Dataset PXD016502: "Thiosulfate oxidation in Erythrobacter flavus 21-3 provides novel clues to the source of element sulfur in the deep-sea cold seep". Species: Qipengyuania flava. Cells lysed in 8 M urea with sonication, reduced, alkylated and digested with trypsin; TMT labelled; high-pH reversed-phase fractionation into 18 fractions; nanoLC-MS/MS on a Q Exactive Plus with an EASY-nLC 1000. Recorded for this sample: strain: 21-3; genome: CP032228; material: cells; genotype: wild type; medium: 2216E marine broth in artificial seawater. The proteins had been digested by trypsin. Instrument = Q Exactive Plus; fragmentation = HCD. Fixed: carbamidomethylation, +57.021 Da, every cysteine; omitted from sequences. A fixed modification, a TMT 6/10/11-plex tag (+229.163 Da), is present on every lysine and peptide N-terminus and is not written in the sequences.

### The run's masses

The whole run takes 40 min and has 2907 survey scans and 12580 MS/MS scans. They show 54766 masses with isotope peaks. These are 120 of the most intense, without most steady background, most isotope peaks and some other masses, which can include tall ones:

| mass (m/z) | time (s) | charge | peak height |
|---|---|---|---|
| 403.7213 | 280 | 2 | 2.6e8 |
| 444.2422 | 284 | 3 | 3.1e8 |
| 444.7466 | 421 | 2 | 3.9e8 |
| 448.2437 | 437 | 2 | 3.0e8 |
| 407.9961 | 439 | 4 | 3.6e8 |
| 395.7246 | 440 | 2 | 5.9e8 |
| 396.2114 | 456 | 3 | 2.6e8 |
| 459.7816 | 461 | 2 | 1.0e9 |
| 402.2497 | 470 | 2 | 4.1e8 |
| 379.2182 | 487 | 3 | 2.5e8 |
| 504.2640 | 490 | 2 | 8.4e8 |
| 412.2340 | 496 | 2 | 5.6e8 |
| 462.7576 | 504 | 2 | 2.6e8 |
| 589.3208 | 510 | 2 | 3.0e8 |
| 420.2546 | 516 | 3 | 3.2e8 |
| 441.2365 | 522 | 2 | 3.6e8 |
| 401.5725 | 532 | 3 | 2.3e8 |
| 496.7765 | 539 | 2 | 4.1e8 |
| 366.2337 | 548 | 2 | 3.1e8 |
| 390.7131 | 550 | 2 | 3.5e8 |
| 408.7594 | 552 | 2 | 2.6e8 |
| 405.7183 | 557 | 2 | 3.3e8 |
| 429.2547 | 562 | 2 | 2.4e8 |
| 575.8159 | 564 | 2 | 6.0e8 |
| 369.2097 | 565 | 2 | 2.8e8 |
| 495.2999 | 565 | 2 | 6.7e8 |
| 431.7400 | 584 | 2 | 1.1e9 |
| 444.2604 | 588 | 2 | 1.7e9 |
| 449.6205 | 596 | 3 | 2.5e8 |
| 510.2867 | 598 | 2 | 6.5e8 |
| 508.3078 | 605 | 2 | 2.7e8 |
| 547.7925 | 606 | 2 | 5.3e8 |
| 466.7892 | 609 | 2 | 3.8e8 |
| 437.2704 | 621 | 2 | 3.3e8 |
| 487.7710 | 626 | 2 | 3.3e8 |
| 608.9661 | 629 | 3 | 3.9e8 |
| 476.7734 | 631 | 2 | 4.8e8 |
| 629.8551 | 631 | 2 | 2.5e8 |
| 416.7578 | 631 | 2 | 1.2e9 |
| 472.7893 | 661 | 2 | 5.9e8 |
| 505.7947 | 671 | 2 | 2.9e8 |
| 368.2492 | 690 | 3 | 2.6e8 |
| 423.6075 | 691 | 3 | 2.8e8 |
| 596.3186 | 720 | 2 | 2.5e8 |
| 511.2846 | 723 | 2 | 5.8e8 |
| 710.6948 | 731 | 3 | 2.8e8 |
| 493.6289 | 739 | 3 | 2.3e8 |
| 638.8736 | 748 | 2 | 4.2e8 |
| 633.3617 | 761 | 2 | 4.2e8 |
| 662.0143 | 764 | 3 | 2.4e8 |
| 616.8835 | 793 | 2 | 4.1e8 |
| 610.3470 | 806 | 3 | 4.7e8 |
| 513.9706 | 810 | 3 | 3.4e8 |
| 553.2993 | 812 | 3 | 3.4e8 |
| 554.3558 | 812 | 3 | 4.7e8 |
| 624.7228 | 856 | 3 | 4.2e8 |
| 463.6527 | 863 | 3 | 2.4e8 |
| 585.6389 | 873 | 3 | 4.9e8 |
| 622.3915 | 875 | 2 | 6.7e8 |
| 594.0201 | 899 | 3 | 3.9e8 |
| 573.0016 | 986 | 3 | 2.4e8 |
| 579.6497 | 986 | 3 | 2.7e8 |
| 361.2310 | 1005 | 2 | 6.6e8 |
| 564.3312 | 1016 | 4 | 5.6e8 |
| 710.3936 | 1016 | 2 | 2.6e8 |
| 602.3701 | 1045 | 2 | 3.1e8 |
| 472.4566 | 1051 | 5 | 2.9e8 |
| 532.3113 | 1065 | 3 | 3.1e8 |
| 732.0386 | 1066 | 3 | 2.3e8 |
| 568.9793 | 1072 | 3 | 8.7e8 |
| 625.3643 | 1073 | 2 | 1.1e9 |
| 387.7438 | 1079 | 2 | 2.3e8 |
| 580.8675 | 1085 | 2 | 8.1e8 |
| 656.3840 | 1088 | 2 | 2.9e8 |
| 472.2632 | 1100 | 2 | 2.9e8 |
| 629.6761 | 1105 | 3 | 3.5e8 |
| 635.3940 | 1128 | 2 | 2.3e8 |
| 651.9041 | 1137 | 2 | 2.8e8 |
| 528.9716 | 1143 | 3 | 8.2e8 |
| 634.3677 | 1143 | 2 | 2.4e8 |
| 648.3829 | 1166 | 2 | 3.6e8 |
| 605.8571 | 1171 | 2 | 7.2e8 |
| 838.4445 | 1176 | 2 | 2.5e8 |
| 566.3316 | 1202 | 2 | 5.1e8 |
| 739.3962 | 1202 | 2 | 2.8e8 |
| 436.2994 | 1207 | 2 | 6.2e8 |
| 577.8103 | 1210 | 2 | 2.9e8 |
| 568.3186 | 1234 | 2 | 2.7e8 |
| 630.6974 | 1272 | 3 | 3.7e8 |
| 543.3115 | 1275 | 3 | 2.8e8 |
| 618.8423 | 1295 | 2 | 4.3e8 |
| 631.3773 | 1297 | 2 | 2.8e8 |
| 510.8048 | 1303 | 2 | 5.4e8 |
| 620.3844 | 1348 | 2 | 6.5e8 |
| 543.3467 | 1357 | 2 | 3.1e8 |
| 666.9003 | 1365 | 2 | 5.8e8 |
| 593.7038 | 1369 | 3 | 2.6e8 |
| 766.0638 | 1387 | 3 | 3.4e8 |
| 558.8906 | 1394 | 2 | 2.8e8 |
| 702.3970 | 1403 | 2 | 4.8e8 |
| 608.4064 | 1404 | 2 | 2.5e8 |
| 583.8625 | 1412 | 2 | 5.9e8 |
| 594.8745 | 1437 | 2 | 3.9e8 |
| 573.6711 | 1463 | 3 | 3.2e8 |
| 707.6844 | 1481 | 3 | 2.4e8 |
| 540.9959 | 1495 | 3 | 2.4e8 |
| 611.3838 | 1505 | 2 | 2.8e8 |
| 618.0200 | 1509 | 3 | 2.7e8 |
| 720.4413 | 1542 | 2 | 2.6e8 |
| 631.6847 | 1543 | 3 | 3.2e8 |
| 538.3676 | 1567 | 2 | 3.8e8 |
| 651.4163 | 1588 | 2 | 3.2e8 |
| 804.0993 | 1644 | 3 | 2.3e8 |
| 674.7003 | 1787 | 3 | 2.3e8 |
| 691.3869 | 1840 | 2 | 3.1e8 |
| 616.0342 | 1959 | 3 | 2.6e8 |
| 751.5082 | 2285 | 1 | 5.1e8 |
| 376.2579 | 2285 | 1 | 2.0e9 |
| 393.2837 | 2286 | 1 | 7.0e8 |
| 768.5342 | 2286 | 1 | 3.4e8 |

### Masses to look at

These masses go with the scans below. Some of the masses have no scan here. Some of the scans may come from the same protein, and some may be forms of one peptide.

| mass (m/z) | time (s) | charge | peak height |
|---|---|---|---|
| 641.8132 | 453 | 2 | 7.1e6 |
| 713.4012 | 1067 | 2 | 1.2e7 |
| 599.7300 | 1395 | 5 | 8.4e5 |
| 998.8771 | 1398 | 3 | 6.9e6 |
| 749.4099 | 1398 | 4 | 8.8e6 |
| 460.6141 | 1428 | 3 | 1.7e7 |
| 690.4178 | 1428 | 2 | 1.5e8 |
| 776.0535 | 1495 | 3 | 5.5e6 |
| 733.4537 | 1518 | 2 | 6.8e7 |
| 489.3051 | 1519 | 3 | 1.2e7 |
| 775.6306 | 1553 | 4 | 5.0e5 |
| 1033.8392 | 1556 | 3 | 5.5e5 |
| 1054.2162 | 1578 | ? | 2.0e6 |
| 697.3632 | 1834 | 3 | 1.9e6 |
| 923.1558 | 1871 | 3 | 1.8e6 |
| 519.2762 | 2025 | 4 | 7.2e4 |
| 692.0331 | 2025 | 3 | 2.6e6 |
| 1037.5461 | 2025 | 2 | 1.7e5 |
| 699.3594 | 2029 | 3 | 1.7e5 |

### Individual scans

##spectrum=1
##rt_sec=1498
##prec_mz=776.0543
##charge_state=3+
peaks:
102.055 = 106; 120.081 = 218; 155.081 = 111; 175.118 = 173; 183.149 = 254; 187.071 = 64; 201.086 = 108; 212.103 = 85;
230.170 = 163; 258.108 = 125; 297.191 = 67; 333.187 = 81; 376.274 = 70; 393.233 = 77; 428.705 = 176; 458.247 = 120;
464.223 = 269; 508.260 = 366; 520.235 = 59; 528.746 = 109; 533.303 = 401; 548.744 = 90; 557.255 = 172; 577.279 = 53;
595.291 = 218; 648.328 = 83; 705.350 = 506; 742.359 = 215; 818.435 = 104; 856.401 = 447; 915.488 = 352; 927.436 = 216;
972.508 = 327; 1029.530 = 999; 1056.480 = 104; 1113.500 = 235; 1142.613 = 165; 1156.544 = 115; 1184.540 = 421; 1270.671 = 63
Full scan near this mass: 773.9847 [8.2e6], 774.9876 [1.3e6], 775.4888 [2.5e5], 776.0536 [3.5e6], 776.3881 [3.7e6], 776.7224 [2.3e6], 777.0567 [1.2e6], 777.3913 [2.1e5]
Best hit: YN[Deamidated]SFNAEGAIGGPIGDSISAR [very strong, 99%]
From: TonB-dependent receptor (D0Y83_08550, A0A5P6NBD3, Qipengyuania flava)
What each peak is:
- 102.055: imm E
- 120.081: imm F
- 155.081: internal GP
- 175.118: y1
- 187.071: internal EG
- 201.086: internal AE
- 212.103: internal GGP
- 230.170: cleaved tag
- 258.108: internal AEG
- 333.187: y3
- 393.233: b1
- 458.247: y9(2+)
- 508.260: b2
- 533.303: y5
- 577.279: b3-H2O
- 595.291: b3
- 648.328: y6
- 705.350: y7
- 742.359: b4
- 818.435: y8
- 856.401: b5
- 915.488: y9
- 927.436: b6
- 972.508: y10
- 1029.530: y11
- 1056.480: b7
- 1113.500: b8
- 1142.613: y12
- 1156.544: a9
- 1184.540: b9
- 1270.671: y14

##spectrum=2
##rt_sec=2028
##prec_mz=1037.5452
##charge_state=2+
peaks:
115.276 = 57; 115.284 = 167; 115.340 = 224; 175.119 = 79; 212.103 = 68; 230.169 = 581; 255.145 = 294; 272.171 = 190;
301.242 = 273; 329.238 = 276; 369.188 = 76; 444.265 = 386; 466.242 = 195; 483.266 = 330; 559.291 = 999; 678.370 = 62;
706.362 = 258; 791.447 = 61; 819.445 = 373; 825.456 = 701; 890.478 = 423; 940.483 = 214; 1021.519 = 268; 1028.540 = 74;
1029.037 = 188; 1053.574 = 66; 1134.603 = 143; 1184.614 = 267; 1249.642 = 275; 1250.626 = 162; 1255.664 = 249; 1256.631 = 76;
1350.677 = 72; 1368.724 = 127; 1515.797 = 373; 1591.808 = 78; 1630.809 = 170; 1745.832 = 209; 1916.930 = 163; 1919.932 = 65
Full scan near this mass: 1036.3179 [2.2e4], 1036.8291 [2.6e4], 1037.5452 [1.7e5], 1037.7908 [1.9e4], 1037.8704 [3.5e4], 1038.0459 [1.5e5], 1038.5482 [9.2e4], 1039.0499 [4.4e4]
Best hit: VDDFLAMIDTLQPNPR [very strong, 99%]
From: PilZ domain-containing protein (D0Y83_10590, A0A222EV61, Qipengyuania flava)
What each peak is:
- 175.119: y1
- 212.103: internal PN
- 230.169: cleaved tag
- 255.145: y2-NH3
- 272.171: y2
- 301.242: a1
- 329.238: b1
- 369.188: y3-NH3
- 444.265: b2
- 466.242: y4-NH3
- 483.266: y4
- 559.291: b3
- 706.362: b4
- 791.447: a5
- 819.445: b5
- 825.456: y7
- 890.478: b6
- 940.483: y8
- 1021.519: b7
- 1028.540: precursor-H2O(2+)
- 1029.037: precursor-NH3(2+)
- 1053.574: y9
- 1134.603: b8
- 1184.614: y10
- 1249.642: b9
- 1350.677: b10
- 1368.724: y12
- 1515.797: y13
- 1591.808: b12
- 1630.809: y14
- 1745.832: y15

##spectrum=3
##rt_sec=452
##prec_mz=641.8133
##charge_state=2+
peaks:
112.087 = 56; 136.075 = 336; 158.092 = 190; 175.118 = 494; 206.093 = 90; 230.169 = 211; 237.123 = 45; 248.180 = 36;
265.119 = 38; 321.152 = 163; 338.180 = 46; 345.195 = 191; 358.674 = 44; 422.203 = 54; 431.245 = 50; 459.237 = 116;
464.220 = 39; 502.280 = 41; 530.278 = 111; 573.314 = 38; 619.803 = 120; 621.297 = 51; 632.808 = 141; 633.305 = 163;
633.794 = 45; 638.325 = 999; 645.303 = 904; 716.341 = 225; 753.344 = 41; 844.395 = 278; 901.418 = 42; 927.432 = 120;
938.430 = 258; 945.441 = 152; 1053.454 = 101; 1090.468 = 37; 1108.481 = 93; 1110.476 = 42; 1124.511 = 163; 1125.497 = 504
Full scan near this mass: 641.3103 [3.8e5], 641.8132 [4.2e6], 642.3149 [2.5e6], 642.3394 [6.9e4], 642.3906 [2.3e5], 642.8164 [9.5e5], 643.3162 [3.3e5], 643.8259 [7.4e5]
Best hit: DNADAQTYR [very strong, 99%]
From: Autotransporter domain-containing protein (D0Y83_07035, A0A5P6NAJ6, Qipengyuania flava)
What each peak is:
- 112.087: imm R-NH3
- 136.075: imm Y
- 158.092: y1-NH3
- 175.118: y1
- 230.169: cleaved tag
- 237.123: internal TY-CO
- 265.119: internal TY
- 321.152: y2-NH3
- 338.180: y2
- 345.195: b1
- 422.203: y3-NH3
- 431.245: a2
- 459.237: b2
- 502.280: a3
- 530.278: b3
- 621.297: y5-NH3
- 632.808: precursor-H2O(2+)
- 633.305: precursor-NH3(2+)
- 638.325: y5
- 645.303: b4
- 716.341: b5
- 753.344: y6
- 844.395: b6
- 927.432: b7-H2O
- 938.430: y8
- 945.441: b7

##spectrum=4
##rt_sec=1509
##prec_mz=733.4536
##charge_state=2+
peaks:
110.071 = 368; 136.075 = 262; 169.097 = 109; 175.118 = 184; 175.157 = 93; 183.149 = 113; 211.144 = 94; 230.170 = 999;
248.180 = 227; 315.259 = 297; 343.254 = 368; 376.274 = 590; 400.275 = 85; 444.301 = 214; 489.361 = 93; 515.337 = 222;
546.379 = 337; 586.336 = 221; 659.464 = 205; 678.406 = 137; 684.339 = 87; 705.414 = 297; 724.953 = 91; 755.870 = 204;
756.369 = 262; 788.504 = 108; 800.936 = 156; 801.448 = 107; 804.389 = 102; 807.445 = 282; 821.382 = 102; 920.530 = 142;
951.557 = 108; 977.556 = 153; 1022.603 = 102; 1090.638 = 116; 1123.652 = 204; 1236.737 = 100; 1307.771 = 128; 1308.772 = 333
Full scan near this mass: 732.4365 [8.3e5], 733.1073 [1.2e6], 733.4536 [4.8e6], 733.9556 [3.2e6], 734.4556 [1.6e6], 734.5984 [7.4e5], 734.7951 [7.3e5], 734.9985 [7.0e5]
Best hit: LTAYELGIK [very strong, 99%]
From: TonB-dependent receptor (D0Y83_08550, A0A5P6NBD3, Qipengyuania flava)
What each peak is:
- 136.075: imm Y
- 230.170: cleaved tag
- 315.259: a1
- 343.254: b1
- 376.274: y1
- 444.301: b2
- 489.361: y2
- 515.337: b3
- 546.379: y3
- 659.464: y4
- 678.406: b4
- 788.504: y5
- 807.445: b5
- 920.530: b6
- 951.557: y6
- 977.556: b7
- 1022.603: y7
- 1090.638: b8
- 1123.652: y8

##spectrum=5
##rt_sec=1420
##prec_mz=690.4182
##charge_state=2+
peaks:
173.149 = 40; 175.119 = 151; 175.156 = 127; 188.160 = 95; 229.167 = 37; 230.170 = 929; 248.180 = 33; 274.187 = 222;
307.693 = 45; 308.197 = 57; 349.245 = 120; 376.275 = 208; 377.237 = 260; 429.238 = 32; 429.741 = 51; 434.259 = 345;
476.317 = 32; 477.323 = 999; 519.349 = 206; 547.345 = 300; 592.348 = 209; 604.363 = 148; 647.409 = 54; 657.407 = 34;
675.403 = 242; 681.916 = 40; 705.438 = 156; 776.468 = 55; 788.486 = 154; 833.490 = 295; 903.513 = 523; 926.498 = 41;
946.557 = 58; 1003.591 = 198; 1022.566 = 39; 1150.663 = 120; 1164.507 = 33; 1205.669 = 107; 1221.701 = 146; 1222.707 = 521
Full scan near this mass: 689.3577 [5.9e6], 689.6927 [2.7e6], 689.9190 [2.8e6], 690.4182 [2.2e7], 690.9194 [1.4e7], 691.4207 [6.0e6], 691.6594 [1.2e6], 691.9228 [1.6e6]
Best hit: FGIGAIDTK [very strong, 99%]
From: TonB-dependent receptor (D0Y83_08550, A0A5P6NBD3, Qipengyuania flava)
What each peak is:
- 230.170: cleaved tag
- 349.245: a1
- 376.275: y1
- 377.237: b1
- 434.259: b2
- 477.323: y2
- 519.349: a3
- 547.345: b3
- 592.348: y3
- 604.363: b4
- 647.409: a5
- 675.403: b5
- 705.438: y4
- 776.468: y5
- 788.486: b6
- 833.490: y6
- 903.513: b7
- 1003.591: y8

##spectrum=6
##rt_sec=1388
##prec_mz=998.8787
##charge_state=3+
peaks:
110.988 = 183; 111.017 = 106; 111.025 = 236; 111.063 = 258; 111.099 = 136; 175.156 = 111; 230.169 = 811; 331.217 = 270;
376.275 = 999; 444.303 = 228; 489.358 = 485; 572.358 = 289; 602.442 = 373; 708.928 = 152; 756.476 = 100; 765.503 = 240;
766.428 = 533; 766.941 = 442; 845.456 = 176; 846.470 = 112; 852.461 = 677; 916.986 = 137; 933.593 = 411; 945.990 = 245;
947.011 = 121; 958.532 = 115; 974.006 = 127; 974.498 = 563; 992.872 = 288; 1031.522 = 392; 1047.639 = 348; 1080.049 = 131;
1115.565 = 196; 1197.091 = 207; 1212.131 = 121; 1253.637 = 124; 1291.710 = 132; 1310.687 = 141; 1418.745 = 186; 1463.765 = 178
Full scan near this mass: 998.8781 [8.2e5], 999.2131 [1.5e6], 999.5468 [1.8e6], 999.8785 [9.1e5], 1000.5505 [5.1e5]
Best hit: TLQGSEITKDGDEDNPAYLIK [very strong, 99%]
From: DUF2945 domain-containing protein (D0Y83_00520, A0A222ESA9, Qipengyuania flava)
What each peak is:
- 230.169: cleaved tag
- 331.217: b1
- 376.275: y1
- 444.303: b2
- 489.358: y2
- 572.358: b3
- 602.442: y3
- 708.928: b9(2+)
- 765.503: y4
- 766.428: b10(2+)
- 845.456: b6
- 852.461: b12(2+)
- 916.986: b13(2+)
- 933.593: y6
- 958.532: b7
- 974.498: b14(2+)
- 992.872: precursor-H2O(3+)
- 1031.522: b15(2+)
- 1047.639: y7
- 1080.049: b16(2+)
- 1115.565: b17(2+)
- 1197.091: b18(2+)
- 1212.131: y18(2+)
- 1253.637: b19(2+)
- 1291.710: y9
- 1463.765: y11

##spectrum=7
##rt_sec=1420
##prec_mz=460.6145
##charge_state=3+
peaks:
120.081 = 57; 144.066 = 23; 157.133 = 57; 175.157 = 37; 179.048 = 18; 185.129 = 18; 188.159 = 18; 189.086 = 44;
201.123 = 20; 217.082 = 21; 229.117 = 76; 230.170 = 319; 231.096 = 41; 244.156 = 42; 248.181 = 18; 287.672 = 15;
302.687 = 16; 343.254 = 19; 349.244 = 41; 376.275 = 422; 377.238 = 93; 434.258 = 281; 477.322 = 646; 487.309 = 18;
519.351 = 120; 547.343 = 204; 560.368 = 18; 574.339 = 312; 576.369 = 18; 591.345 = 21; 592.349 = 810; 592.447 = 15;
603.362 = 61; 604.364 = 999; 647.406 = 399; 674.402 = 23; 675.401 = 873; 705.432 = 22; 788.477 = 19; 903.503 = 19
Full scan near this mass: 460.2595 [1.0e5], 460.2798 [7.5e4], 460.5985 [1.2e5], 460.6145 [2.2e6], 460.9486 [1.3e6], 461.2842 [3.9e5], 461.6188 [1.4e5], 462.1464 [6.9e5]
Same neutral mass as scan 5, in a different charge state and at about the same time. Shared peaks include that scan's b3, b4, b5, b7, y1, y2, y3 and y4.
Best hit: FGIGAIDTK [very strong, 99%]
From: TonB-dependent receptor (D0Y83_08550, A0A5P6NBD3, Qipengyuania flava)
What each peak is:
- 120.081: imm F
- 157.133: internal AI-CO
- 185.129: internal AI
- 189.086: internal DT-CO
- 201.123: internal ID-CO
- 217.082: internal DT
- 229.117: internal ID
- 230.170: cleaved tag
- 287.672: y3-H2O(2+)
- 349.244: a1
- 376.275: y1
- 377.238: b1
- 434.258: b2
- 477.322: y2
- 519.351: a3
- 547.343: b3
- 574.339: y3-H2O
- 576.369: a4
- 592.349: y3
- 604.364: b4
- 647.406: a5
- 675.401: b5
- 705.432: y4
- 903.503: b7

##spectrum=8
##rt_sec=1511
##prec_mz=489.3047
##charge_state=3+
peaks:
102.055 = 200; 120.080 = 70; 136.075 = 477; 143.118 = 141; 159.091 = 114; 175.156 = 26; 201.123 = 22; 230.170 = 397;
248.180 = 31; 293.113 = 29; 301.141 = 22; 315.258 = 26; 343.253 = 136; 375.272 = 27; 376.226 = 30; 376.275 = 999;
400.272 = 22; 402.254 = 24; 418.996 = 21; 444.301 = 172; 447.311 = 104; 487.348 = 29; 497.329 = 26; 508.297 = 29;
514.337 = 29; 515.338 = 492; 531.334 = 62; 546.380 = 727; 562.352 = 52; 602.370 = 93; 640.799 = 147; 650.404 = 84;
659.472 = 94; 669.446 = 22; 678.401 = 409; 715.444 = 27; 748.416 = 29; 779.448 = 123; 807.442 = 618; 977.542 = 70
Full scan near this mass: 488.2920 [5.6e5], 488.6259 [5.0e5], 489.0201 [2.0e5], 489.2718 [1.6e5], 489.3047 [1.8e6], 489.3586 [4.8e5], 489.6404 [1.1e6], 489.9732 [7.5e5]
Same neutral mass as scan 4, in a different charge state and at about the same time. Shared peaks include that scan's b1, b2, b3, b4, b5, b7, y1 and y3.
Best hit: LTAYELGIK [very strong, 99%]
From: TonB-dependent receptor (D0Y83_08550, A0A5P6NBD3, Qipengyuania flava)
What each peak is:
- 102.055: imm E
- 136.075: imm Y
- 230.170: cleaved tag
- 293.113: internal YE
- 315.258: a1
- 343.253: b1
- 376.275: y1
- 444.301: b2
- 487.348: a3
- 497.329: b3-H2O
- 515.338: b3
- 546.380: y3
- 650.404: a4
- 678.401: b4
- 779.448: a5
- 807.442: b5
- 977.542: b7

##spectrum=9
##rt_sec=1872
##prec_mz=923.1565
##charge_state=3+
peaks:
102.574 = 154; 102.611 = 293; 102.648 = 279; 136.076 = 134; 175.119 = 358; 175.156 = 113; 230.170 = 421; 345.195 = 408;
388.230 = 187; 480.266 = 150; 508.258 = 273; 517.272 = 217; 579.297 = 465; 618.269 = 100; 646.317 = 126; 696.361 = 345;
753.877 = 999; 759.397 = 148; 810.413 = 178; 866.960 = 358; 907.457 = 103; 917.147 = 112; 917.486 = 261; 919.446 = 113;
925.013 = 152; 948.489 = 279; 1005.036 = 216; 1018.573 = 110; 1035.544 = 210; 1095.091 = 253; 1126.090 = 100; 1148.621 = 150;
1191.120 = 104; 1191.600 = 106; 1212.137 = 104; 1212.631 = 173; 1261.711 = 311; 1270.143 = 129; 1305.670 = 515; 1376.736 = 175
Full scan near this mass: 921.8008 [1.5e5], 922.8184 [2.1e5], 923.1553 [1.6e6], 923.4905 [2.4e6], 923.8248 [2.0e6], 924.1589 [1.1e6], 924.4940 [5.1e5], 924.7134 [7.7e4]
Best hit: DYAPNEKDDILYLLEEVNR [very strong, 99%]
From: MarR family transcriptional regulator (D0Y83_00810, A0A5P6N9Z0, Qipengyuania flava)
What each peak is:
- 136.076: imm Y
- 175.119: y1
- 230.170: cleaved tag
- 345.195: b1
- 388.230: y3
- 480.266: a2
- 508.258: b2
- 517.272: y4
- 579.297: b3
- 646.317: y5
- 696.361: b8(2+)
- 753.877: b9(2+)
- 759.397: y6
- 810.413: b10(2+)
- 866.960: b11(2+)
- 917.147: precursor-H2O(3+)
- 917.486: precursor-NH3(3+)
- 925.013: y13(2+)
- 948.489: b12(2+)
- 1005.036: b13(2+)
- 1035.544: y8
- 1095.091: y16(2+)
- 1126.090: b15(2+)
- 1148.621: y9
- 1212.137: y18(2+)
- 1212.631: y18(2+)+i
- 1261.711: y10
- 1376.736: y11

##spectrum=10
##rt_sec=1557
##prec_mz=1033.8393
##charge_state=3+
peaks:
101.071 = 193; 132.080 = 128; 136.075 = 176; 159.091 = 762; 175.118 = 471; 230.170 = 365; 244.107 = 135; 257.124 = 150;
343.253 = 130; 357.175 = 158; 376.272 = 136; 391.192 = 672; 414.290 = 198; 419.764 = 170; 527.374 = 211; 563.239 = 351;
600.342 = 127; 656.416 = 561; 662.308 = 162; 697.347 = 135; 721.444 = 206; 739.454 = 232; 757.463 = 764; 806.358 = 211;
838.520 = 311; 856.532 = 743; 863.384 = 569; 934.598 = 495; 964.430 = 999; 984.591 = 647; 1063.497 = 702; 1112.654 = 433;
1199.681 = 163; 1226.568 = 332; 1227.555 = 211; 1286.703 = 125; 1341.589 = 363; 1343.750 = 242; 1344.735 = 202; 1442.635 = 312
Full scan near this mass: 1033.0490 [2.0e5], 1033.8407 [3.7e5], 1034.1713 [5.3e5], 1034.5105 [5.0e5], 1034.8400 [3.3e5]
Best hit: LALETVQQSSGWQTN[Deamidated]YVTGGSVGDTDR [strong, 90%]
From: TonB-dependent receptor (D0Y83_08550, A0A5P6NBD3, Qipengyuania flava)
What each peak is:
- 101.071: imm Q
- 136.075: imm Y
- 159.091: imm W
- 175.118: y1
- 230.170: cleaved tag
- 244.107: internal GW
- 257.124: internal QQ
- 343.253: b1
- 391.192: y3
- 414.290: b2
- 527.374: b3
- 563.239: y5
- 656.416: b4
- 662.308: y6
- 739.454: b5-H2O
- 757.463: b5
- 806.358: y8
- 838.520: b6-H2O
- 856.532: b6
- 863.384: y9
- 964.430: y10
- 984.591: b7
- 1063.497: y11
- 1112.654: b8
- 1199.681: b9
- 1226.568: y12
- 1286.703: b10
- 1341.589: y13
- 1442.635: y14

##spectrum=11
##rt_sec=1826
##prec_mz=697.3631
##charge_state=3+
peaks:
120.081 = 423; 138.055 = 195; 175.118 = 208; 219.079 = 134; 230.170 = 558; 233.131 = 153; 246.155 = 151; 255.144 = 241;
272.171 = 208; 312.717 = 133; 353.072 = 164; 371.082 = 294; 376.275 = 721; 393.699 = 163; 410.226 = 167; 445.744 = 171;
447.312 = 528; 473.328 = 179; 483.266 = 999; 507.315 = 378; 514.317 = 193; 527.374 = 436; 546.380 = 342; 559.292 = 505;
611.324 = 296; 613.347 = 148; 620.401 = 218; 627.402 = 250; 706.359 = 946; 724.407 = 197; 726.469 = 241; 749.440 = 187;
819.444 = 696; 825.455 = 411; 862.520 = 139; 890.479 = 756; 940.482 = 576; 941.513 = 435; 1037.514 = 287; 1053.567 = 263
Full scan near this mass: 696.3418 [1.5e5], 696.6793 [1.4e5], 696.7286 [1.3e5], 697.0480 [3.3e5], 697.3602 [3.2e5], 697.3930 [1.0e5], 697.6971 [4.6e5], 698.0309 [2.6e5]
Compared with scan 2, this peptide measures about 15.99 Da heavier. Recurring here: scan 2's b5, b6, y1, y2, y4, y7, y8 and y9. Moved by the same mass: scan 2's b7 to 1037.514.
Best hit: VDDFLAM[Oxidation]IDTLQPNPR [very strong, 99%]
From: PilZ domain-containing protein (D0Y83_10590, A0A222EV61, Qipengyuania flava)
What each peak is:
- 120.081: imm F
- 175.118: y1
- 219.079: internal AM[Oxidation]
- 230.170: cleaved tag
- 255.144: y2-NH3
- 272.171: y2
- 483.266: y4
- 559.292: b3
- 611.324: y5
- 706.359: b4
- 724.407: y6
- 819.444: b5
- 825.455: y7
- 890.479: b6
- 940.482: y8
- 1037.514: b7
- 1053.567: y9

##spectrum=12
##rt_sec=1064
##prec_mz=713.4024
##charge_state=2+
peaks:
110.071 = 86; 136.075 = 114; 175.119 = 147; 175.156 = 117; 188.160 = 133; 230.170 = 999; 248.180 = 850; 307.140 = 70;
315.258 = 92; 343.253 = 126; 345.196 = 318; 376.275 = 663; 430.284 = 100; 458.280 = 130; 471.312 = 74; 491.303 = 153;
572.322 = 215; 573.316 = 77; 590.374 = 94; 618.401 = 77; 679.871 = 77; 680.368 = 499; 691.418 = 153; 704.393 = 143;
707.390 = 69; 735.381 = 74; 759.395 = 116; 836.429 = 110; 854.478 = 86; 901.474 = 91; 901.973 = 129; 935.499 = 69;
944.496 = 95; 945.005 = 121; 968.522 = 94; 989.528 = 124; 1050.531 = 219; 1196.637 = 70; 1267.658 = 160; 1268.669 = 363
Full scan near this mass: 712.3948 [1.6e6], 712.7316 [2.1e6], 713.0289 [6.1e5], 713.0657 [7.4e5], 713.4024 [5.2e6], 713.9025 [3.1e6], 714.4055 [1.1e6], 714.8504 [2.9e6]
Best hit: DLNYTVDK [very strong, 99%]
From: LacI family transcriptional regulator (D0Y83_09730, A0A5P6NBW5, Qipengyuania flava)
What each peak is:
- 136.075: imm Y
- 230.170: cleaved tag
- 345.196: b1
- 376.275: y1
- 430.284: a2
- 458.280: b2
- 491.303: y2
- 572.322: b3
- 590.374: y3
- 691.418: y4
- 704.393: precursor-H2O(2+)
- 707.390: a4
- 735.381: b4
- 836.429: b5
- 854.478: y5
- 935.499: b6
- 968.522: y6
- 1050.531: b7

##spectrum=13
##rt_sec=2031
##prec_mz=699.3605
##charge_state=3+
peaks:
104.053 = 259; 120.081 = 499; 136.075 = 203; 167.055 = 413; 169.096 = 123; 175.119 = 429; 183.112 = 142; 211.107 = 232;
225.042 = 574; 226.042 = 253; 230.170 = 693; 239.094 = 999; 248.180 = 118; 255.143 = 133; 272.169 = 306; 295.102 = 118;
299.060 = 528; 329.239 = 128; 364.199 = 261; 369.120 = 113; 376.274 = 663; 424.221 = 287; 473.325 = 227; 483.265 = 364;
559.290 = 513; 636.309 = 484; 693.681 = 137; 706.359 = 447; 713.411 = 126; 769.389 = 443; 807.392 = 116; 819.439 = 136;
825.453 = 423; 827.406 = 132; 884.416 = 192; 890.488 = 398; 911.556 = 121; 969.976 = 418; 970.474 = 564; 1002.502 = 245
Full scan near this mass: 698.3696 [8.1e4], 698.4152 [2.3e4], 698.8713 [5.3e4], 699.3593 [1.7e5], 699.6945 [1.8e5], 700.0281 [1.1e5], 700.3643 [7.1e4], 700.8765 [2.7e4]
Against scan 2, the neutral mass is about 21.98 Da heavier. Recurring here: that scan's b3, b4, b5, b6, y1, y2, y4 and y7.
Best hit: VDDFLAMIDTLQPNPR with a sodium ion in place of a proton (+21.982 Da); the site is not settled [strong, 90%]
From: PilZ domain-containing protein (D0Y83_10590, A0A222EV61, Qipengyuania flava)
What each peak is:
- 104.053: imm M
- 120.081: imm F
- 175.119: y1
- 230.170: cleaved tag
- 255.143: y2-NH3
- 272.169: y2
- 329.239: b1
- 483.265: y4
- 559.290: b3
- 693.681: precursor-NH3(3+)
- 706.359: b4
- 769.389: y13(2+)
- 819.439: b5
- 825.453: y7
- 884.416: y15(2+)
- 890.488: b6

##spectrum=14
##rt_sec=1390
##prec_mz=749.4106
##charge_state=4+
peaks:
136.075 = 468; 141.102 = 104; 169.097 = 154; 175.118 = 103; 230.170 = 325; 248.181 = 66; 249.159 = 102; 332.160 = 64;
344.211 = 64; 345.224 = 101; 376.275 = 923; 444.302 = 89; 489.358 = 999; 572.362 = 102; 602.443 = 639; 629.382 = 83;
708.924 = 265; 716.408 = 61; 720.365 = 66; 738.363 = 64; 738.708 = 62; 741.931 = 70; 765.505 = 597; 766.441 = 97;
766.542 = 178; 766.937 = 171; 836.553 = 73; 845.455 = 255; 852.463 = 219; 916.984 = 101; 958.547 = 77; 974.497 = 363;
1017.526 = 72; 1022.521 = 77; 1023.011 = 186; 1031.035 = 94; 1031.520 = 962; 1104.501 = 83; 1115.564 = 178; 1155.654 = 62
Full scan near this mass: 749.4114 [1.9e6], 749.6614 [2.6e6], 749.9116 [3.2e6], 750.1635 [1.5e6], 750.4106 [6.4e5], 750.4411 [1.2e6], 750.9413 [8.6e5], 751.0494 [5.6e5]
Same neutral mass as scan 6, at another charge and at about the same time. The peaks in common include that scan's b13(2+), b14(2+), b15(2+), b17(2+), y1, y2, y3 and y4.
Best hit: TLQGSEITKDGDEDNPAYLIK [very strong, 99%]
From: DUF2945 domain-containing protein (D0Y83_00520, A0A222ESA9, Qipengyuania flava)
What each peak is:
- 136.075: imm Y
- 141.102: internal PA-CO
- 169.097: internal PA
- 230.170: cleaved tag
- 332.160: internal PAY
- 376.275: y1
- 444.302: b2
- 489.358: y2
- 572.362: b3
- 602.443: y3
- 629.382: b4
- 708.924: b9(2+)
- 716.408: b5
- 765.505: y4
- 766.441: b10(2+)
- 766.937: b10(2+)+i
- 845.455: b6
- 852.463: b12(2+)
- 916.984: b13(2+)
- 958.547: b7
- 974.497: b14(2+)
- 1022.521: b15-H2O(2+)
- 1023.011: b15-NH3(2+)
- 1031.520: b15(2+)
- 1115.564: b17(2+)

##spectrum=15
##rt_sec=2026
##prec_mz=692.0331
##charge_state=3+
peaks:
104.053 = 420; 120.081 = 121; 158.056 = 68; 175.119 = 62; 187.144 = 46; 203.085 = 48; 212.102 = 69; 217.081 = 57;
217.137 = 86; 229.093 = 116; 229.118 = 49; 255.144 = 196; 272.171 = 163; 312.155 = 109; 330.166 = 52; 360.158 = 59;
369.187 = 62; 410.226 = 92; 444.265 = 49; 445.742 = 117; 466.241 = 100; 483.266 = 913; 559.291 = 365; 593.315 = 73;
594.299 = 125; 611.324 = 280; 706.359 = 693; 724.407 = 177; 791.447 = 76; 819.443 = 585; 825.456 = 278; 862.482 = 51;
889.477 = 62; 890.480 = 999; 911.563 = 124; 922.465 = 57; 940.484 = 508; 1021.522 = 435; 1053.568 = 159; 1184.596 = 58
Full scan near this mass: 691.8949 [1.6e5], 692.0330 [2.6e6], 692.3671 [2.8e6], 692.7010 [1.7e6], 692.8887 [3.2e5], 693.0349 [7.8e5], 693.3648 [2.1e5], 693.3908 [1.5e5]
Same neutral mass as scan 2, at another charge and at about the same time. The peaks in common include that scan's b6, b7, y1, y2, y4, y7, y8 and y9.
Best hit: VDDFLAMIDTLQPNPR [very strong, 99%]
From: PilZ domain-containing protein (D0Y83_10590, A0A222EV61, Qipengyuania flava)
What each peak is:
- 104.053: imm M
- 120.081: imm F
- 175.119: y1
- 203.085: internal AM
- 212.102: internal PN
- 217.081: internal DT
- 229.118: internal ID
- 255.144: y2-NH3
- 272.171: y2
- 312.155: internal IDT-H2O
- 330.166: internal IDT
- 360.158: internal MID
- 369.187: y3-NH3
- 444.265: b2
- 466.241: y4-NH3
- 483.266: y4
- 559.291: b3
- 594.299: y5-NH3
- 611.324: y5
- 706.359: b4
- 724.407: y6
- 791.447: a5
- 819.443: b5
- 825.456: y7
- 862.482: a6
- 890.480: b6
- 922.465: y8-H2O
- 940.484: y8
- 1021.522: b7
- 1053.568: y9

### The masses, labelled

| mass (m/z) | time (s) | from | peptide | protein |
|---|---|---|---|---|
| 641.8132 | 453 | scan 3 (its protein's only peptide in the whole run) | DNADAQTYR | Autotransporter domain-containing protein (A0A5P6NAJ6) (rests on one peptide) |
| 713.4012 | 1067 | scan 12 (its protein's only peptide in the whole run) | DLNYTVDK | LacI family transcriptional regulator (A0A5P6NBW5) (rests on one peptide) |
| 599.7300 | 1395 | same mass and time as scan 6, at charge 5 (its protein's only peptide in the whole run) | TLQGSEITKDGDEDNPAYLIK | DUF2945 domain-containing protein (A0A222ESA9) (rests on one peptide) |
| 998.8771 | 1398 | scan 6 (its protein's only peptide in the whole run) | TLQGSEITKDGDEDNPAYLIK | DUF2945 domain-containing protein (A0A222ESA9) (rests on one peptide) |
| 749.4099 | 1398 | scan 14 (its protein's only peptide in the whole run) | TLQGSEITKDGDEDNPAYLIK | DUF2945 domain-containing protein (A0A222ESA9) (rests on one peptide) |
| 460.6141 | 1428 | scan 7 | FGIGAIDTK | TonB-dependent receptor (A0A5P6NBD3) |
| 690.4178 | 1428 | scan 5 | FGIGAIDTK | TonB-dependent receptor (A0A5P6NBD3) |
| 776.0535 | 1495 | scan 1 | YN[Deamidated]SFNAEGAIGGPIGDSISAR | TonB-dependent receptor (A0A5P6NBD3) |
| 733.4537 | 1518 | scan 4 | LTAYELGIK | TonB-dependent receptor (A0A5P6NBD3) |
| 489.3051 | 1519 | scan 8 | LTAYELGIK | TonB-dependent receptor (A0A5P6NBD3) |
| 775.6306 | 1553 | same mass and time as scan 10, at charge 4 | LALETVQQSSGWQTN[Deamidated]YVTGGSVGDTDR | TonB-dependent receptor (A0A5P6NBD3) |
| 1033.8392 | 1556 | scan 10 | LALETVQQSSGWQTN[Deamidated]YVTGGSVGDTDR | TonB-dependent receptor (A0A5P6NBD3) |
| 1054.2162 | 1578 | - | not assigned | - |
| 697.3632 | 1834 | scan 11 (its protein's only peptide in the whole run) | VDDFLAM[Oxidation]IDTLQPNPR | PilZ domain-containing protein (A0A222EV61) (rests on one peptide) |
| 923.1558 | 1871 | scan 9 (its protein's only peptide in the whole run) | DYAPNEKDDILYLLEEVNR | MarR family transcriptional regulator (A0A5P6N9Z0) (rests on one peptide) |
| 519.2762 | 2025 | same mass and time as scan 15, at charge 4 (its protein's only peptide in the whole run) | VDDFLAMIDTLQPNPR | PilZ domain-containing protein (A0A222EV61) (rests on one peptide) |
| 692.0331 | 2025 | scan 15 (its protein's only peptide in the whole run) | VDDFLAMIDTLQPNPR | PilZ domain-containing protein (A0A222EV61) (rests on one peptide) |
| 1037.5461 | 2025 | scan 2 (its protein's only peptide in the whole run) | VDDFLAMIDTLQPNPR | PilZ domain-containing protein (A0A222EV61) (rests on one peptide) |
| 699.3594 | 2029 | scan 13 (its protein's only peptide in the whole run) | VDDFLAMIDTLQPNPR plus a sodium ion in place of a proton (+21.982 Da), site not determined | PilZ domain-containing protein (A0A222EV61) (rests on one peptide) |

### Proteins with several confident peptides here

- Scans 1, 4, 5, 7, 8 and 10: 4 peptides of TonB-dependent receptor (D0Y83_08550, A0A5P6NBD3, Qipengyuania flava). These scans cover residues 184-231, 515-523 and 588-596 of its 721 residues.